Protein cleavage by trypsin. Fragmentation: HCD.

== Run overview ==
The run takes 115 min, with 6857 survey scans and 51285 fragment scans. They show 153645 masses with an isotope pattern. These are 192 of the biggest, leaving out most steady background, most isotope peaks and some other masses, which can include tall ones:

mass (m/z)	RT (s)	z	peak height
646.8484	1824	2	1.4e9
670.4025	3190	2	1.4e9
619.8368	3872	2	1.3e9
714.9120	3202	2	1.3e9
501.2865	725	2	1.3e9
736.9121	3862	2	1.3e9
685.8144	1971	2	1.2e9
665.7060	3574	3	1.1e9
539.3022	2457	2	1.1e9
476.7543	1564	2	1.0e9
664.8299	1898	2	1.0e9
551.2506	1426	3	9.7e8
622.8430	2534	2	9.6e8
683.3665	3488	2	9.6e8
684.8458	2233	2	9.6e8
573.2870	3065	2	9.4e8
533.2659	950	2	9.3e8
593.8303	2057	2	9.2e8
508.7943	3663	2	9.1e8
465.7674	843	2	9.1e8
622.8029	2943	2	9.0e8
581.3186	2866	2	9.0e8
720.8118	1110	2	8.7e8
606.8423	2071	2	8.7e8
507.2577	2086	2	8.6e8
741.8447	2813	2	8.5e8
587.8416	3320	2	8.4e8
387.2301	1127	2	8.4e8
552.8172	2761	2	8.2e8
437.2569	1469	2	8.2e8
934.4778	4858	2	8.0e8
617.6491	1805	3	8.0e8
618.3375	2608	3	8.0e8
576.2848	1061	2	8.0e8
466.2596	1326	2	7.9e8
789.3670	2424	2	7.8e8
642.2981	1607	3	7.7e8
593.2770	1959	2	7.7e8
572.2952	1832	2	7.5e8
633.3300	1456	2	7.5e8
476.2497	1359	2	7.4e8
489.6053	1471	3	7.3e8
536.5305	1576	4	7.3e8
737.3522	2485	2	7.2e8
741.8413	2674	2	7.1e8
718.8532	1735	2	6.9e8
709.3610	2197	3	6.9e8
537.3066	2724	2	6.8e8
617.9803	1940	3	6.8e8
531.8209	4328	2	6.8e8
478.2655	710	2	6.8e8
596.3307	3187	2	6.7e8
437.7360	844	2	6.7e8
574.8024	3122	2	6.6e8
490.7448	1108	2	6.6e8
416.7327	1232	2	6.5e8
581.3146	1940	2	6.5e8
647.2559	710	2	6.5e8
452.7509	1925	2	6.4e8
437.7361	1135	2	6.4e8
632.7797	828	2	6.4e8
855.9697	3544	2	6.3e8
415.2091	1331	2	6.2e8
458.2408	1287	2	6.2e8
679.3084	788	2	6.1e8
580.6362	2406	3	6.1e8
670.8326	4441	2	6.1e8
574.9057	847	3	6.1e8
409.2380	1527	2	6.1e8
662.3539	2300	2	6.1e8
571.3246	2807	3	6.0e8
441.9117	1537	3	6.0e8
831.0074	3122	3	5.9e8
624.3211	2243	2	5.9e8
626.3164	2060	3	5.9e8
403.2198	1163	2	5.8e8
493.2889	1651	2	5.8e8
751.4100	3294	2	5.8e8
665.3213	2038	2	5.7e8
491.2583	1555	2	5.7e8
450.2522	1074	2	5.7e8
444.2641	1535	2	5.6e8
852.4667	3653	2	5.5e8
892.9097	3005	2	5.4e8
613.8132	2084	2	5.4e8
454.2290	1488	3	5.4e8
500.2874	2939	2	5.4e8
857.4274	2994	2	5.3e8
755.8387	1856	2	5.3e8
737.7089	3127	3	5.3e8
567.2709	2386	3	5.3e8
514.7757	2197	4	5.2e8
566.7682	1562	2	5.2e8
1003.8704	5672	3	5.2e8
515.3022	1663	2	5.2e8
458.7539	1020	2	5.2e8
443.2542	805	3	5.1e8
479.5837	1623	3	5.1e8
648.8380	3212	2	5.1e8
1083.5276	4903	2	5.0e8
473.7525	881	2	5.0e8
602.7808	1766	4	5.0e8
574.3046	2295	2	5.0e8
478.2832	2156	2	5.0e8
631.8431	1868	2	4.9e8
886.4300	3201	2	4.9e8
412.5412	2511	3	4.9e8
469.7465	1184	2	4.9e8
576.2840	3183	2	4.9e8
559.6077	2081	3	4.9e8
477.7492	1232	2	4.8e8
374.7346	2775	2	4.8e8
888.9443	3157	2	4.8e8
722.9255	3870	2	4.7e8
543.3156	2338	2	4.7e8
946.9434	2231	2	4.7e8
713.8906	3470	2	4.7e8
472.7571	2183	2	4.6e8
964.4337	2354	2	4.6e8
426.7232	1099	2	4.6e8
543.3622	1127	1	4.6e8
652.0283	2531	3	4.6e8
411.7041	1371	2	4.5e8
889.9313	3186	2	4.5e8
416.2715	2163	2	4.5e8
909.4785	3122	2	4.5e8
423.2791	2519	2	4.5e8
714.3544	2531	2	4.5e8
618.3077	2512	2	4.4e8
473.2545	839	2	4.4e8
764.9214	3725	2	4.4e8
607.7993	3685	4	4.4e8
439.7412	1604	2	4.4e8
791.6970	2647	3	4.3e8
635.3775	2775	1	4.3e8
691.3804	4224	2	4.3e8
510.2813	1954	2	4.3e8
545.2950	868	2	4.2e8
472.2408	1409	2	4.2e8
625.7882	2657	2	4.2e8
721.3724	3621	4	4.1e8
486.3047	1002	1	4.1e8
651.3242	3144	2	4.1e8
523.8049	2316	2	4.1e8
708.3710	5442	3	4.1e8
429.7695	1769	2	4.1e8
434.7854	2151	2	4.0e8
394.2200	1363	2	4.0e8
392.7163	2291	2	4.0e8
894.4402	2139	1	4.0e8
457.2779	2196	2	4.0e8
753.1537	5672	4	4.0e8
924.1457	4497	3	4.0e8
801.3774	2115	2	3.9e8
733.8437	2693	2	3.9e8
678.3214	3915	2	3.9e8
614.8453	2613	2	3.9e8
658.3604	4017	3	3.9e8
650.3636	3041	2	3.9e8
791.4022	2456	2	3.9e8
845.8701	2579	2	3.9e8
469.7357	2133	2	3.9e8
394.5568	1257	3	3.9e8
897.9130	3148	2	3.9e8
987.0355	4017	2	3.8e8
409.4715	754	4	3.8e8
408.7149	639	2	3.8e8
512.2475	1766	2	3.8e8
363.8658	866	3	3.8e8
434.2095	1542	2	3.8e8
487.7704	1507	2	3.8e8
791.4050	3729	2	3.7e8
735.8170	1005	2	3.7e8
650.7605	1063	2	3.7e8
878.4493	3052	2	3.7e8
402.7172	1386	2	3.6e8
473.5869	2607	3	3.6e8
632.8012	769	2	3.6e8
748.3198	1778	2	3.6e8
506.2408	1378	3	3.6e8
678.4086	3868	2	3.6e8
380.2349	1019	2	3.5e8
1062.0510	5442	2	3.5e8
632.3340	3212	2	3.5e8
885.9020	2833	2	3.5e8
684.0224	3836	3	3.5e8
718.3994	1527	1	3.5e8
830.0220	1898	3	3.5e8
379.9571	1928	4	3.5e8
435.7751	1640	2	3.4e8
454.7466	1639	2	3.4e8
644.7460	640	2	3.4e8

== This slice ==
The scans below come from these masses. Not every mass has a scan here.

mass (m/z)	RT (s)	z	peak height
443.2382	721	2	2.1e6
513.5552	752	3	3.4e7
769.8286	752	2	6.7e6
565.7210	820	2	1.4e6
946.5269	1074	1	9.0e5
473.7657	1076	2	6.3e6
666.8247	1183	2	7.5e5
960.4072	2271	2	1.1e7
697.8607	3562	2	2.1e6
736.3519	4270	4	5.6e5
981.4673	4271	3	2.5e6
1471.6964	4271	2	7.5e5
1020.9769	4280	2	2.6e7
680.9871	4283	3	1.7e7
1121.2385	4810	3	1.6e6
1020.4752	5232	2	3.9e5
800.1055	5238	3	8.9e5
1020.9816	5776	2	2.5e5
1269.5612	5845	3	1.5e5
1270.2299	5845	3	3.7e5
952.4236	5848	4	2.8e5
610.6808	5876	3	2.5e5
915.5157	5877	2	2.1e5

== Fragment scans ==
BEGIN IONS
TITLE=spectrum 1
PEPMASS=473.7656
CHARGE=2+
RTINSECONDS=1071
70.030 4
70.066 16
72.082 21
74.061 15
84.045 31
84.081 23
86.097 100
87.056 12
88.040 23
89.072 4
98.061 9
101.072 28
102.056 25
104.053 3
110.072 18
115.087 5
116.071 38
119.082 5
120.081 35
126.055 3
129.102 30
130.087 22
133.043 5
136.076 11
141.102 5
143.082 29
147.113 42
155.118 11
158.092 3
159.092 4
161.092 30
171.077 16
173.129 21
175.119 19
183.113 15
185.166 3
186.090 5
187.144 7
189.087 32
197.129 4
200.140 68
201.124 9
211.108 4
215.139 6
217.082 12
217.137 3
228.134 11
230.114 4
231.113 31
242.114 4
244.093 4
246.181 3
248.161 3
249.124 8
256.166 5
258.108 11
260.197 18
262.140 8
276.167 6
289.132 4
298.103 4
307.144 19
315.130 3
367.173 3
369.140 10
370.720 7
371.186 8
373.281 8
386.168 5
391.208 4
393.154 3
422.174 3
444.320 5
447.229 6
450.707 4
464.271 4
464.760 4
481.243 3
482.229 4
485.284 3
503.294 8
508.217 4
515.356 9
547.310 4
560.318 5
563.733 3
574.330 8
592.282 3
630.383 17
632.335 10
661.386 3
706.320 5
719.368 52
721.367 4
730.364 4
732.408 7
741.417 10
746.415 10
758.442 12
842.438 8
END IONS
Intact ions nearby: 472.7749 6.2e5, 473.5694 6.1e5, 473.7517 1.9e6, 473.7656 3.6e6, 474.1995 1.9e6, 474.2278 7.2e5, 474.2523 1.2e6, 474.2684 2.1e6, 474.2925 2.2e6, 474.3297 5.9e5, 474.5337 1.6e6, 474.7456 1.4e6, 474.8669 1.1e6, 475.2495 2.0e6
Sequence: STQDAALLK (prob. 99%)
Fragment matches:
y1: 147.113
y2: 260.197
y3: 373.281
y4: 444.320
y5: 515.356
y6: 630.383
y7: 758.442
b2: 189.087
y1-H2O: 129.102
y1-NH3: 130.087
y7-NH3: 741.417
y7-H2O²⁺: 370.720
b2-H2O: 171.077
a2: 161.092
p-H2O²⁺: 464.760
internal AAL: 256.166
internal DAA: 258.108
internal QDA: 315.130
internal QDAA: 386.168
imm(T): 74.061
imm(Q-NH3): 84.045
imm(K-NH3): 84.081
imm(L/I): 86.097
imm(D): 88.040
imm(Q): 101.072

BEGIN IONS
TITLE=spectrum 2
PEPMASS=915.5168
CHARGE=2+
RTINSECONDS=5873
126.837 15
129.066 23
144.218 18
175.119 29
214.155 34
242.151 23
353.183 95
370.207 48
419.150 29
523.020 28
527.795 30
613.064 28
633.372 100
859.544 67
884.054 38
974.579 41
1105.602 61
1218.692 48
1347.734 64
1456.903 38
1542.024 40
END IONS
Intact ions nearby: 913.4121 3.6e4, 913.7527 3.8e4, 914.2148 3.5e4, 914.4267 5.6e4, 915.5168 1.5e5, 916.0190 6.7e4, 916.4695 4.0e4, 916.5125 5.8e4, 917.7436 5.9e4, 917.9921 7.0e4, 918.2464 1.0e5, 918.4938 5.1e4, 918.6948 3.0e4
Sequence: QLQLELMDLIPTFIR (prob. 99%)
Fragment matches:
y1: 175.119
y5: 633.372
y7: 859.544
y8: 974.579
y9: 1105.602
y10: 1218.692
y11: 1347.734
b2: 242.151
b3: 370.207
b3-NH3: 353.183
a2: 214.155

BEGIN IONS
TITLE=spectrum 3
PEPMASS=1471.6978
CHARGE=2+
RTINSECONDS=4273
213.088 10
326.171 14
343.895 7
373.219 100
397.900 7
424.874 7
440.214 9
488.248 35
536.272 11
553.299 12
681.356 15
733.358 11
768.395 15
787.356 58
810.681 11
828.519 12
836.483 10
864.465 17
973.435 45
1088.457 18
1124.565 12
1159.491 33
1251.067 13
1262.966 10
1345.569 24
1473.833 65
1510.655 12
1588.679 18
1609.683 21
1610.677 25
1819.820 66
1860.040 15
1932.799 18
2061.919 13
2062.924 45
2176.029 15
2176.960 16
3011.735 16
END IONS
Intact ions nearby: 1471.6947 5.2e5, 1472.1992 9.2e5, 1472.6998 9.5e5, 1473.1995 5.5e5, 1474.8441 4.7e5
Sequence: GTGINPDLLNQPITYWADGEPSDDPTR (prob. 90%)
Fragment matches:
y3: 373.219
y4: 488.248
y7: 787.356
y9: 973.435
y10: 1088.457
y11: 1159.491
y12: 1345.569
y14: 1609.683
y16: 1819.820
y18: 2061.919
b8: 768.395
internal PD: 213.088
internal PDL: 326.171
internal INPD: 440.214
internal PDLLN: 553.299
internal PDLLNQ: 681.356
y14 iso1: 1610.677

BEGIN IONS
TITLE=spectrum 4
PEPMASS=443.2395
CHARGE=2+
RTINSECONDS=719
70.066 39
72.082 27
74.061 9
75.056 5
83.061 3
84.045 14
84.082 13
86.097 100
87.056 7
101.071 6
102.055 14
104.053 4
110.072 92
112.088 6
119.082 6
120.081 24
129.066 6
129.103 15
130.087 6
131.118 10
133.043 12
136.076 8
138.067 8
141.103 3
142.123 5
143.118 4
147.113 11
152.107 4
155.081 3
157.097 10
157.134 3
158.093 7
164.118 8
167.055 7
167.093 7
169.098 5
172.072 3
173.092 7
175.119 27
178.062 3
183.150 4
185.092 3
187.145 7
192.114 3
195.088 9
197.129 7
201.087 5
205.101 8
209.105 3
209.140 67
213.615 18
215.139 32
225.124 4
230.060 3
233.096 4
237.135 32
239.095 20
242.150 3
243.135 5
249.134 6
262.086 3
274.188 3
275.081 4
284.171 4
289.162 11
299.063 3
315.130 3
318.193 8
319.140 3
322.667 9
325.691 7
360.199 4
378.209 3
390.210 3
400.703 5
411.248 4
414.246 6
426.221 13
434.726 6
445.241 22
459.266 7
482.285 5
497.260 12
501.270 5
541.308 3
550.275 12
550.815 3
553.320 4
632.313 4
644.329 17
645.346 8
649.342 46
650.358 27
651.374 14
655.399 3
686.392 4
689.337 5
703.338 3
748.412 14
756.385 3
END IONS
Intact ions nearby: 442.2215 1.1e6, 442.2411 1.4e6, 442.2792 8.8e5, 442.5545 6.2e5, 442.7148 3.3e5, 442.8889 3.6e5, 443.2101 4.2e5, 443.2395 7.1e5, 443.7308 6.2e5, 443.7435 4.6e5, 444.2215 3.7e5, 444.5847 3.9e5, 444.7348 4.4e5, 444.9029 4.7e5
Sequence: HVVGGGFGR (prob. 99%)
Fragment matches:
y1: 175.119
y6: 550.275
y7: 649.342
y8: 748.412
b2: 237.135
y1-NH3: 158.093
y7-NH3: 632.313
b3-H2O: 318.193
a2: 209.140
p-NH3²⁺: 434.726
internal GGG: 172.072
internal GGGF: 319.140
imm(V): 72.082
imm(H): 110.072
imm(R-NH3): 112.088
imm(F): 120.081

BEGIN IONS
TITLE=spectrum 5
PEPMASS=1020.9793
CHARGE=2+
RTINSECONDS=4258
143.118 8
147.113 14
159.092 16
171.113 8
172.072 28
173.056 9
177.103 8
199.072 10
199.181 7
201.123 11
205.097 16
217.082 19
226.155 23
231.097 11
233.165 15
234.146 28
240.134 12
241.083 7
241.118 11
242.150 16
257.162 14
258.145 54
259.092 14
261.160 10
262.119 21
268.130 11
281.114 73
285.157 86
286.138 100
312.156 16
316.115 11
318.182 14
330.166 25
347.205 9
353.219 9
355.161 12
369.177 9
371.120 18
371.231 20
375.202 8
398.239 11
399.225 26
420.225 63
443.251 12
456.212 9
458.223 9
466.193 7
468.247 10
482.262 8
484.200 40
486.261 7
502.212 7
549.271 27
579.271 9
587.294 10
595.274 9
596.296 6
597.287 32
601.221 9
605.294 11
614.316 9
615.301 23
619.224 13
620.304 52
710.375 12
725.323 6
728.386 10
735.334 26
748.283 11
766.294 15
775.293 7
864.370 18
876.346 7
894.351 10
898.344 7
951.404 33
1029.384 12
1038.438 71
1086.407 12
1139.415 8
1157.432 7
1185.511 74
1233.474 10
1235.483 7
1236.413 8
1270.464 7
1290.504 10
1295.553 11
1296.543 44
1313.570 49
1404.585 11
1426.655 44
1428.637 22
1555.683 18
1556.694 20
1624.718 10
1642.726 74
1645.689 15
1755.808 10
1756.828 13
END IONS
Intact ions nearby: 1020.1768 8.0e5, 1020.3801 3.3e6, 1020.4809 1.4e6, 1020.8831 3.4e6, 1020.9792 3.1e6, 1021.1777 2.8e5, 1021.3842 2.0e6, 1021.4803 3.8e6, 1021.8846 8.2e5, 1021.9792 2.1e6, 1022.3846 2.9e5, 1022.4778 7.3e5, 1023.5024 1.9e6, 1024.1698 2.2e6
Sequence: N[+0.9840]GLISEIQFSSEDAEWSK (prob. 95%)
Fragment matches:
y1: 147.113
y2: 234.146
y3: 420.225
y4: 549.271
y5: 620.304
y6: 735.334
y7: 864.370
y8: 951.404
y9: 1038.438
y10: 1185.511
y11: 1313.570
y12: 1426.655
y13: 1555.683
y14: 1642.726
y15: 1755.808
b2: 173.056
b3: 286.138
b4: 399.225
b5: 486.261
b6: 615.301
b7: 728.386
y11-H2O: 1295.553
y11-NH3: 1296.543
y14-H2O: 1624.718
b3-H2O: 268.130
b5-H2O: 468.247
b6-H2O: 597.287
b7-H2O: 710.375
a3: 258.145
a4: 371.231
internal GL-CO: 143.118
internal GL: 171.113
internal SE-H2O: 199.072
internal IS: 201.123
internal SE: 217.082
internal IQ: 242.150
internal ISE-H2O: 312.156
internal EDA: 316.115
internal ISE: 330.166
internal LISE: 443.251
internal SEIQ: 458.223
imm(W): 159.092
y13 iso1: 1556.694

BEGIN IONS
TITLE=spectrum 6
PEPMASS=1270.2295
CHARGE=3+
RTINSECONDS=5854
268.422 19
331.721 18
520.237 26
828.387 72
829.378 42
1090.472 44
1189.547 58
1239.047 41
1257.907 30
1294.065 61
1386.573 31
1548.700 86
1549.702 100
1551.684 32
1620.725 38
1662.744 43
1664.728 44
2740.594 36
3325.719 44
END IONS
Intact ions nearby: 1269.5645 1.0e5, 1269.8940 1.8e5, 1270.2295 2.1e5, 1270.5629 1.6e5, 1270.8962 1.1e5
Sequence: QIYDQGGEEALQGGGGGGEGFHNPFDVFDMFFGGGGR via the M+2 peak (prob. 60%)
Fragment matches:
y8: 828.387
y10: 1090.472
y11: 1189.547
y14: 1548.700
y15: 1662.744
y31²⁺: 1551.684
b4: 520.237
y14 iso1: 1549.702

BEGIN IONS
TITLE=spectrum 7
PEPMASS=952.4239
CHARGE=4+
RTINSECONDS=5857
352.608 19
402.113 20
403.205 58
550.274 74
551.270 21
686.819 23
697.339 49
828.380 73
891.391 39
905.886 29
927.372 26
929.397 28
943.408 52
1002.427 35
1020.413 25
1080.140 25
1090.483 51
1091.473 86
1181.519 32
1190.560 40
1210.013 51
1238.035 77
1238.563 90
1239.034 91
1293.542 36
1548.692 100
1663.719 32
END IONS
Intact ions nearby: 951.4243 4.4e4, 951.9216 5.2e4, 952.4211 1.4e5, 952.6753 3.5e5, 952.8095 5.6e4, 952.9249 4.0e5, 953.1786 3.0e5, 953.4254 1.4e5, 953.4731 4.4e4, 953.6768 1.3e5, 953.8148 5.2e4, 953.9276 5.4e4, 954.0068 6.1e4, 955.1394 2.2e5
Sequence: QIYDQGGEEALQGGGGGGEGFHNPFDVFDMFFGGGGR (prob. 90%)
Fragment matches:
y5: 403.205
y6: 550.274
y7: 697.339
y8: 828.380
y9: 943.408
y10: 1090.483
y14: 1548.692
y25²⁺: 1238.035
b8: 891.391
b9: 1020.413
b10: 1091.473
y26-NH3²⁺: 1293.542

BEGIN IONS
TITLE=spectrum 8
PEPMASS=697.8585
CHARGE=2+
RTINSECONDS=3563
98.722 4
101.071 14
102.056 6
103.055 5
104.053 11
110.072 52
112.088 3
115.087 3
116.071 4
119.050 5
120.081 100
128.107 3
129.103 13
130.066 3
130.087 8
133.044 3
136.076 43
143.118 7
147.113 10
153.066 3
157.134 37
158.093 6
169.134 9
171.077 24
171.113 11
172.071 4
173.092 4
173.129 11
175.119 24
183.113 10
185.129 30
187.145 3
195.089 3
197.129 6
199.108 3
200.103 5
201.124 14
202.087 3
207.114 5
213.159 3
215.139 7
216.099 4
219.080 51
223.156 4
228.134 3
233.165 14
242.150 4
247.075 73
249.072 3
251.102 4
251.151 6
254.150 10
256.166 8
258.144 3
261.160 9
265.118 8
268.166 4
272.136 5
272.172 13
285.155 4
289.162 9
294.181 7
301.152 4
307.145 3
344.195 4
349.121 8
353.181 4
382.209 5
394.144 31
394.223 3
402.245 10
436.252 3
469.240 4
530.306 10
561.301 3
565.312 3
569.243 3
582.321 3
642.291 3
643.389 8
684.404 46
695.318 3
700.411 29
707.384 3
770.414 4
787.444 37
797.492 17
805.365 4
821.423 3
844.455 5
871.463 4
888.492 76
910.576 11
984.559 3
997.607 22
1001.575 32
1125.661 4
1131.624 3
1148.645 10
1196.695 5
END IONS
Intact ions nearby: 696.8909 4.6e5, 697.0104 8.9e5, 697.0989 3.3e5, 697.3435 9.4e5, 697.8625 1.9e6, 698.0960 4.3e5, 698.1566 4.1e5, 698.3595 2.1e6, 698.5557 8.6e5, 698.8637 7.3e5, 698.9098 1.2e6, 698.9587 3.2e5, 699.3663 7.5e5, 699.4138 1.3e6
Sequence: DMFLTSGLQINR (prob. 99%)
Fragment matches:
y1: 175.119
y2: 289.162
y3: 402.245
y4: 530.306
y5: 643.389
y6: 700.411
y7: 787.444
y7²⁺: 394.223
y8: 888.492
y9: 1001.575
y10: 1148.645
b2: 247.075
b3: 394.144
y1-NH3: 158.093
y2-NH3: 272.136
y7-NH3: 770.414
y8-NH3: 871.463
y10-NH3: 1131.624
a2: 219.080
internal GL-CO: 143.118
internal GL: 171.113
internal LT-CO: 187.145
internal LT-H2O: 197.129
internal LT: 215.139
internal IN: 228.134
internal FL-CO: 233.165
internal LQ: 242.150
internal SGL: 258.144
internal FL: 261.160
imm(Q): 101.071
imm(M): 104.053
imm(R-NH3): 112.088
imm(F): 120.081

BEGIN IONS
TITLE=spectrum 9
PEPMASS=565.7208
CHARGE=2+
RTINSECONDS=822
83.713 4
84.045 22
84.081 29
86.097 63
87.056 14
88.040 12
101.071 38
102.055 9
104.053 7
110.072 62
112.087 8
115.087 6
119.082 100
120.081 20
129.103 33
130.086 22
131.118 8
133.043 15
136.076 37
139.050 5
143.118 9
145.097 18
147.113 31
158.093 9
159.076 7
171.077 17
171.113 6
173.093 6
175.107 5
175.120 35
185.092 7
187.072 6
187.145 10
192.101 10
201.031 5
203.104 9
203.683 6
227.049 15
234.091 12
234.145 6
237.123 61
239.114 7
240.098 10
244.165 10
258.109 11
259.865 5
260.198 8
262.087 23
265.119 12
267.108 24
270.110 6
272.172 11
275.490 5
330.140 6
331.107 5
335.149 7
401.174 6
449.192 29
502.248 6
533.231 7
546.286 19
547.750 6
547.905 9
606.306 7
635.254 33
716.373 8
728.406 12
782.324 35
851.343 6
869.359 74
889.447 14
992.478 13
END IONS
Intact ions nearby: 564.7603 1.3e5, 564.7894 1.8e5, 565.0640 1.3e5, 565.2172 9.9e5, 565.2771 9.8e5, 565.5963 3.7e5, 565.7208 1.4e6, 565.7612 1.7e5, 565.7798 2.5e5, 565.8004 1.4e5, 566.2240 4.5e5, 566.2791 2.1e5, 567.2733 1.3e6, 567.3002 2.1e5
Sequence: TC[+57.0215]SFADNC[+57.0215]R (prob. 99%)
Fragment matches:
y1: 175.120
y2: 335.149
y3: 449.192
y5: 635.254
y6: 782.324
y7: 869.359
b2: 262.087
y1-NH3: 158.093
y7-H2O: 851.343
b3-H2O: 331.107
a2: 234.091
imm(N): 87.056
imm(D): 88.040
imm(R-NH3): 112.087
imm(F): 120.081
imm(C(cam)): 133.043

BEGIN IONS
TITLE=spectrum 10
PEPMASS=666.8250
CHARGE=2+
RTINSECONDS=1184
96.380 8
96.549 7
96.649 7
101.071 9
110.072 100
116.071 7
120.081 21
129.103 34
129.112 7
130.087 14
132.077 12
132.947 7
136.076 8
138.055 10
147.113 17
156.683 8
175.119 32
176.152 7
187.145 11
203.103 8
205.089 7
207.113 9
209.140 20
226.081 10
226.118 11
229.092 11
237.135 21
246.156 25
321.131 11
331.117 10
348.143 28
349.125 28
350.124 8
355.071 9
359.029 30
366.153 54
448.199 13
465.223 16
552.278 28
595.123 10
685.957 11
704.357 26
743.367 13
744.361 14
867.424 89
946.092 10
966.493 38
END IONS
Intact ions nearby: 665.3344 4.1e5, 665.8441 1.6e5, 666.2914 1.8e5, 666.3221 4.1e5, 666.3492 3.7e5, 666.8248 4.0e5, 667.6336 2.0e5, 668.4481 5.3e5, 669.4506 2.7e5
Sequence: NNHVYSLEEAR via the M+1 peak (prob. 99%)
Fragment matches:
y1: 175.119
y2: 246.156
y6: 704.357
y7: 867.424
y8: 966.493
y9²⁺: 552.278
b2: 229.092
b3: 366.153
b4: 465.223
b3-H2O: 348.143
b3-NH3: 349.125
b4-NH3: 448.199
internal HV-CO: 209.140
internal HV: 237.135
imm(H): 110.072
imm(Y): 136.076

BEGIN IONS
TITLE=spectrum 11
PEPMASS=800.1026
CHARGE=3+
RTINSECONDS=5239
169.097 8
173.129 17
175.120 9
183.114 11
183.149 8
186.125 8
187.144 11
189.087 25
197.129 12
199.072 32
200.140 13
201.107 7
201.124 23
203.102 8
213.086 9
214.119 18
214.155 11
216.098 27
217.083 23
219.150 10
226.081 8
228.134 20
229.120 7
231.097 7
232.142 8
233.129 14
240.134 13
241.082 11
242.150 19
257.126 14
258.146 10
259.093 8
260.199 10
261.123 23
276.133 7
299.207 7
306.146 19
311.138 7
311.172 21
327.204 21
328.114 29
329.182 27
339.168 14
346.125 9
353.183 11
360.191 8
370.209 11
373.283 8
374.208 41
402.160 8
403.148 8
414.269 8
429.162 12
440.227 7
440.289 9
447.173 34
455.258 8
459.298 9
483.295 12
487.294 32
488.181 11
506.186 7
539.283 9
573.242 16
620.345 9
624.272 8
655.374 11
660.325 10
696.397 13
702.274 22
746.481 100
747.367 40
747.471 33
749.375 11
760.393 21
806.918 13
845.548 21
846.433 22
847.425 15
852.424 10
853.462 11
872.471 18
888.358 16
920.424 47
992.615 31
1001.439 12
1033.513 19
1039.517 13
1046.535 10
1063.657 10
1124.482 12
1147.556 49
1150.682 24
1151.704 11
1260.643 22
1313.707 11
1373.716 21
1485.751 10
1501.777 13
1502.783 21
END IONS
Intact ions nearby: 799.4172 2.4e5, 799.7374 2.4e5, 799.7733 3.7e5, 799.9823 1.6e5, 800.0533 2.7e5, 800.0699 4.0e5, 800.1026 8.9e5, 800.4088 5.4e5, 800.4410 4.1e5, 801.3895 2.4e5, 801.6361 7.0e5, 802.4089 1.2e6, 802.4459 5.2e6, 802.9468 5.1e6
Sequence: LSQINVLQ[+0.9840]QLINIC[+57.0215]SHEFLK (prob. 30%); LSQINVLQQLINIC[+57.0215]SHEFLK via the M+1 peak (prob. 30%); LSQINVLQQ[+0.9840]LINIC[+57.0215]SHEFLK (prob. 20%)
Fragment matches (best match):
y2: 260.199
y6: 760.393
y7: 920.424
y8: 1033.513
y9: 1147.556
y10: 1260.643
y11: 1373.716
y12: 1501.777
y14²⁺: 872.471
b2: 201.124
b3: 329.182
b6: 655.374
y13-H2O²⁺: 806.918
b2-H2O: 183.114
b3-H2O: 311.172
b5-NH3: 539.283
a2: 173.129
internal INV: 327.204
internal INVL: 440.289
internal QINV: 455.258
y12 iso1: 1502.783

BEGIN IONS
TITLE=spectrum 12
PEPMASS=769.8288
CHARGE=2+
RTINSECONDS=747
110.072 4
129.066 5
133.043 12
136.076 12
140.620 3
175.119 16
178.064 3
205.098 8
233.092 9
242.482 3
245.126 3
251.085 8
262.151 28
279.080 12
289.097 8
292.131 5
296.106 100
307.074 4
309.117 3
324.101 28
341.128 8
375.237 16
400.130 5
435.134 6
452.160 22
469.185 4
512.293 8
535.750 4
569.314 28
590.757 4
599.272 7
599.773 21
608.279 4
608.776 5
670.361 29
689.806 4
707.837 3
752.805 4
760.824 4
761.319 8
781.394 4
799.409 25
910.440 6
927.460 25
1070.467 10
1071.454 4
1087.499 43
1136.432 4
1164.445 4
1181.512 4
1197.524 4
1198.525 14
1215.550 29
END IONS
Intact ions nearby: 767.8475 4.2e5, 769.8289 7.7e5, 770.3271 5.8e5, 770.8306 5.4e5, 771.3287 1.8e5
Sequence: C[+57.0215]YQC[+57.0215]QETGHISR (prob. 99%)
Fragment matches:
y1: 175.119
y2: 262.151
y3: 375.237
y4: 512.293
y5: 569.314
y6: 670.361
y7: 799.409
y8: 927.460
y9: 1087.499
y10: 1215.550
y10²⁺: 608.279
y11²⁺: 689.806
b2: 324.101
b3: 452.160
y2-NH3: 245.126
y7-H2O: 781.394
y8-NH3: 910.440
y9-NH3: 1070.467
y10-NH3: 1198.525
y10-H2O²⁺: 599.272
y10-NH3²⁺: 599.773
b3-NH3: 435.134
a1: 133.043
a2: 296.106
p-H2O²⁺: 760.824
p-NH3²⁺: 761.319
internal QC[+57.0215]: 289.097
internal YQ: 292.131
imm(H): 110.072
imm(Y): 136.076
y10²⁺ iso1: 608.776

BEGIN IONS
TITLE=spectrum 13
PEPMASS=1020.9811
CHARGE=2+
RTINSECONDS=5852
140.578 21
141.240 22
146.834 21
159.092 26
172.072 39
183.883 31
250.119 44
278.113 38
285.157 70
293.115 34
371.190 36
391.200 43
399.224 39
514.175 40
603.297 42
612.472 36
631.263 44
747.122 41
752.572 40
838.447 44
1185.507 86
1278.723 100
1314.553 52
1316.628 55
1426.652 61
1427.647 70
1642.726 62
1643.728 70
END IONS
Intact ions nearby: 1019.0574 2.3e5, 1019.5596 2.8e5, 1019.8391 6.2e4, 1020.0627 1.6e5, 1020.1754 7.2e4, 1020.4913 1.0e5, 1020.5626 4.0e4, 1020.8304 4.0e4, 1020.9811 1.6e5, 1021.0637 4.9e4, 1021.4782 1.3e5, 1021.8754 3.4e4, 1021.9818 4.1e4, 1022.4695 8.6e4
Sequence: NGLISEIQ[+0.9840]FSSEDAEWSK (prob. 55%); NGLISEIQFSSEDAEWSK via the M+1 peak (prob. 35%)
Fragment matches (best match):
y10: 1185.507
y11: 1314.553
y12: 1427.647
y14: 1643.728
b2: 172.072
b3: 285.157
imm(W): 159.092

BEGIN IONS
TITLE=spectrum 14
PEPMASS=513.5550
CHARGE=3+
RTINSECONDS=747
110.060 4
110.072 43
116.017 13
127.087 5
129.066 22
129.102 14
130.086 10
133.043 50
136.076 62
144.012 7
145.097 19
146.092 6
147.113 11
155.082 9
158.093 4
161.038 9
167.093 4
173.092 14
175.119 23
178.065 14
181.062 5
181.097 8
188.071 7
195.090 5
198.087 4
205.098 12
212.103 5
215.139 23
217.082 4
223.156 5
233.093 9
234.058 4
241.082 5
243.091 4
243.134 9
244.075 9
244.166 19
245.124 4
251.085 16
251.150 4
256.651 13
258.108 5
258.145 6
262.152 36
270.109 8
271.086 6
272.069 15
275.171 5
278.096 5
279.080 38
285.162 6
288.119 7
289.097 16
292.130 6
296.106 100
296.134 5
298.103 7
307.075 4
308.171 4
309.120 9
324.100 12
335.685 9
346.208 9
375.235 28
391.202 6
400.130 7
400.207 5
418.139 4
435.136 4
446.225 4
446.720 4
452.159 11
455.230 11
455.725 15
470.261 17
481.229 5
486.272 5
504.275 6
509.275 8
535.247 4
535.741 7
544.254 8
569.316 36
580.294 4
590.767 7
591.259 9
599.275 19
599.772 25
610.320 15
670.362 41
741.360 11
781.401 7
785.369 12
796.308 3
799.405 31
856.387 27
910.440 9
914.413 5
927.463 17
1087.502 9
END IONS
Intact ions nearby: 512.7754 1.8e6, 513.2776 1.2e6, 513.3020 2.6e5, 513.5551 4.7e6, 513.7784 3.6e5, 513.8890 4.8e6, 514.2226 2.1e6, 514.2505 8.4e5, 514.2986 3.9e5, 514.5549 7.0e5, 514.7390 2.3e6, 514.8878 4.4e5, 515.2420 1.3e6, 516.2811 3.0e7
The same neutral mass as scan 12, in a different charge state and at about the same time. Recurring here: that scan's y1, y2, y3, y5, y6, y7, y8 and y9.
Sequence: C[+57.0215]YQC[+57.0215]QETGHISR (prob. 99%)
Fragment matches:
y1: 175.119
y2: 262.152
y3: 375.235
y4²⁺: 256.651
y5: 569.316
y5²⁺: 285.162
y6: 670.362
y6²⁺: 335.685
y7: 799.405
y7²⁺: 400.207
y8: 927.463
y9: 1087.502
y9²⁺: 544.254
b2: 324.100
b3: 452.159
y1-NH3: 158.093
y2-NH3: 245.124
y7-H2O: 781.401
y7-H2O²⁺: 391.202
y8-NH3: 910.440
y8-H2O²⁺: 455.230
y8-NH3²⁺: 455.725
y9-H2O²⁺: 535.247
y9-NH3²⁺: 535.741
y10-H2O²⁺: 599.275
y10-NH3²⁺: 599.772
b3-NH3: 435.136
a1: 133.043
a2: 296.106
internal GH-CO: 167.093
internal GH: 195.090
internal HI-CO: 223.156
internal HI: 251.150
internal QE: 258.108
internal ETG-H2O: 270.109
internal ETG: 288.119
internal QC[+57.0215]: 289.097
internal YQ: 292.130
internal TGH: 296.134
internal GHI: 308.171
internal C[+57.0215]QE-H2O: 400.130
internal C[+57.0215]QE: 418.139
imm(H): 110.072
imm(Y): 136.076

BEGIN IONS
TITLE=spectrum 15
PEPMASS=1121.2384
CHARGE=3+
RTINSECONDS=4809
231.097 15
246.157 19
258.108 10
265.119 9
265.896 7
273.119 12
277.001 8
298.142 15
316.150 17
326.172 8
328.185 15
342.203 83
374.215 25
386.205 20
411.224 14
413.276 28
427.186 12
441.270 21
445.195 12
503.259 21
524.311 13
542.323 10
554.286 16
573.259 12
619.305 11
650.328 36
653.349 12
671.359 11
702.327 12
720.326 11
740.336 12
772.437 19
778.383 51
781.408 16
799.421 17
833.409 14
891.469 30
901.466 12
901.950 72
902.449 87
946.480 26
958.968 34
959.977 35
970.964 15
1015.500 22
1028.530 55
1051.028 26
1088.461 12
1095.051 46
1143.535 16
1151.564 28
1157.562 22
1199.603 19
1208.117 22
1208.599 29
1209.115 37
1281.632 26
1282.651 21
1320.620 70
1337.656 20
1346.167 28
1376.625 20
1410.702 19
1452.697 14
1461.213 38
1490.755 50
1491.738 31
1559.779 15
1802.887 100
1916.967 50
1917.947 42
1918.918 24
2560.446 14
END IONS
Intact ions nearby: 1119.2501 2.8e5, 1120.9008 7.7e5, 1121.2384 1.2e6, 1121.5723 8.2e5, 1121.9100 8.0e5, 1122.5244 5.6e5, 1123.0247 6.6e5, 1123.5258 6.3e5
Sequence: IIDVTEQFLNSAINPSQGIYEHLQFEQAR via the M+1 peak (prob. 85%); IIDVTEQFLN[+0.9840]SAINPSQGIYEHLQFEQAR (prob. 10%)
Fragment matches (best match):
y2: 246.157
y3: 374.215
y4: 503.259
y5: 650.328
y6: 778.383
y7: 891.469
y8: 1028.530
y9: 1157.562
y10: 1320.620
y12: 1490.755
y15: 1802.887
y15²⁺: 901.950
y16²⁺: 958.968
y17²⁺: 1015.500
y18²⁺: 1051.028
y20²⁺: 1151.564
y21²⁺: 1208.117
y22²⁺: 1281.632
b3: 342.203
b4: 441.270
b5: 542.323
b6: 671.359
b7: 799.421
b8: 946.480
y21-NH3²⁺: 1199.603
b5-H2O: 524.311
b6-H2O: 653.349
b7-H2O: 781.408
a4: 413.276
internal TE: 231.097
internal EQ: 258.108
internal NSA: 273.119
internal DVT-H2O: 298.142
internal DVT: 316.150
internal IDV: 328.185
internal LNSA: 386.205
internal DVTE: 445.195
y15²⁺ iso1: 902.449

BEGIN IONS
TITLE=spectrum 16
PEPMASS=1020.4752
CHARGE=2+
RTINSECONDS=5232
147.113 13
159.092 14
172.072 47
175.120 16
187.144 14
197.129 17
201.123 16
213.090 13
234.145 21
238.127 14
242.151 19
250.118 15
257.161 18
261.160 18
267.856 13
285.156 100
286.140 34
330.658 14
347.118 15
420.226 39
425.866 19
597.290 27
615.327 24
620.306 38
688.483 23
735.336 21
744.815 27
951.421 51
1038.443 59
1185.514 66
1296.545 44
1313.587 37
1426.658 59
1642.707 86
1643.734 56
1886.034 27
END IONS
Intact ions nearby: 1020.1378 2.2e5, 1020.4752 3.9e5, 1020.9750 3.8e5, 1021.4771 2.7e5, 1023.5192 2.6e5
Relative to scan 5, this peptide measures about 1.01 Da lighter. Recurring here: scan 5's y5, y6, y8, y9, y10, y11, y12 and y14.
Sequence: NGLISEIQFSSEDAEWSK (prob. 90%)
Fragment matches:
y1: 147.113
y2: 234.145
y3: 420.226
y5: 620.306
y6: 735.336
y8: 951.421
y9: 1038.443
y10: 1185.514
y11: 1313.587
y12: 1426.658
y14: 1642.707
b2: 172.072
b3: 285.156
y11-NH3: 1296.545
b6-NH3: 597.290
a3: 257.161
internal IS: 201.123
internal IQ: 242.151
imm(W): 159.092

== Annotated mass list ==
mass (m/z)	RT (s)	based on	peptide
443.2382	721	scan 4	HVVGGGFGR
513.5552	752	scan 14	C[+57.0215]YQC[+57.0215]QETGHISR
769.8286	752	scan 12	C[+57.0215]YQC[+57.0215]QETGHISR
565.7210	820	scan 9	TC[+57.0215]SFADNC[+57.0215]R
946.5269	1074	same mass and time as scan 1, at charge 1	STQDAALLK
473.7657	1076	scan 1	STQDAALLK
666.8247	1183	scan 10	NNHVYSLEEAR via the M+1 peak
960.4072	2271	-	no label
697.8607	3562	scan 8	DMFLTSGLQINR
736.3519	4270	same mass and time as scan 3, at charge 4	GTGINPDLLNQPITYWADGEPSDDPTR
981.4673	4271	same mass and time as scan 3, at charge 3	GTGINPDLLNQPITYWADGEPSDDPTR
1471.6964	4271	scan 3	GTGINPDLLNQPITYWADGEPSDDPTR
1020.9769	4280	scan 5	N[+0.9840]GLISEIQFSSEDAEWSK
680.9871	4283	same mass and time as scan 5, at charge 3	N[+0.9840]GLISEIQFSSEDAEWSK
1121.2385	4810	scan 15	IIDVTEQFLNSAINPSQGIYEHLQFEQAR via the M+1 peak
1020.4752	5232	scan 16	NGLISEIQFSSEDAEWSK
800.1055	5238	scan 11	LSQINVLQ[+0.9840]QLINIC[+57.0215]SHEFLK (uncertain)
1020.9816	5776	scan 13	NGLISEIQ[+0.9840]FSSEDAEWSK (uncertain)
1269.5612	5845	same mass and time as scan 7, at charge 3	QIYDQGGEEALQGGGGGGEGFHNPFDVFDMFFGGGGR
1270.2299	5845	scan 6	QIYDQGGEEALQGGGGGGEGFHNPFDVFDMFFGGGGR via the M+2 peak (uncertain)
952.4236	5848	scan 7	QIYDQGGEEALQGGGGGGEGFHNPFDVFDMFFGGGGR
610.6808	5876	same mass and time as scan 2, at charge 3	QLQLELMDLIPTFIR
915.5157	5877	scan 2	QLQLELMDLIPTFIR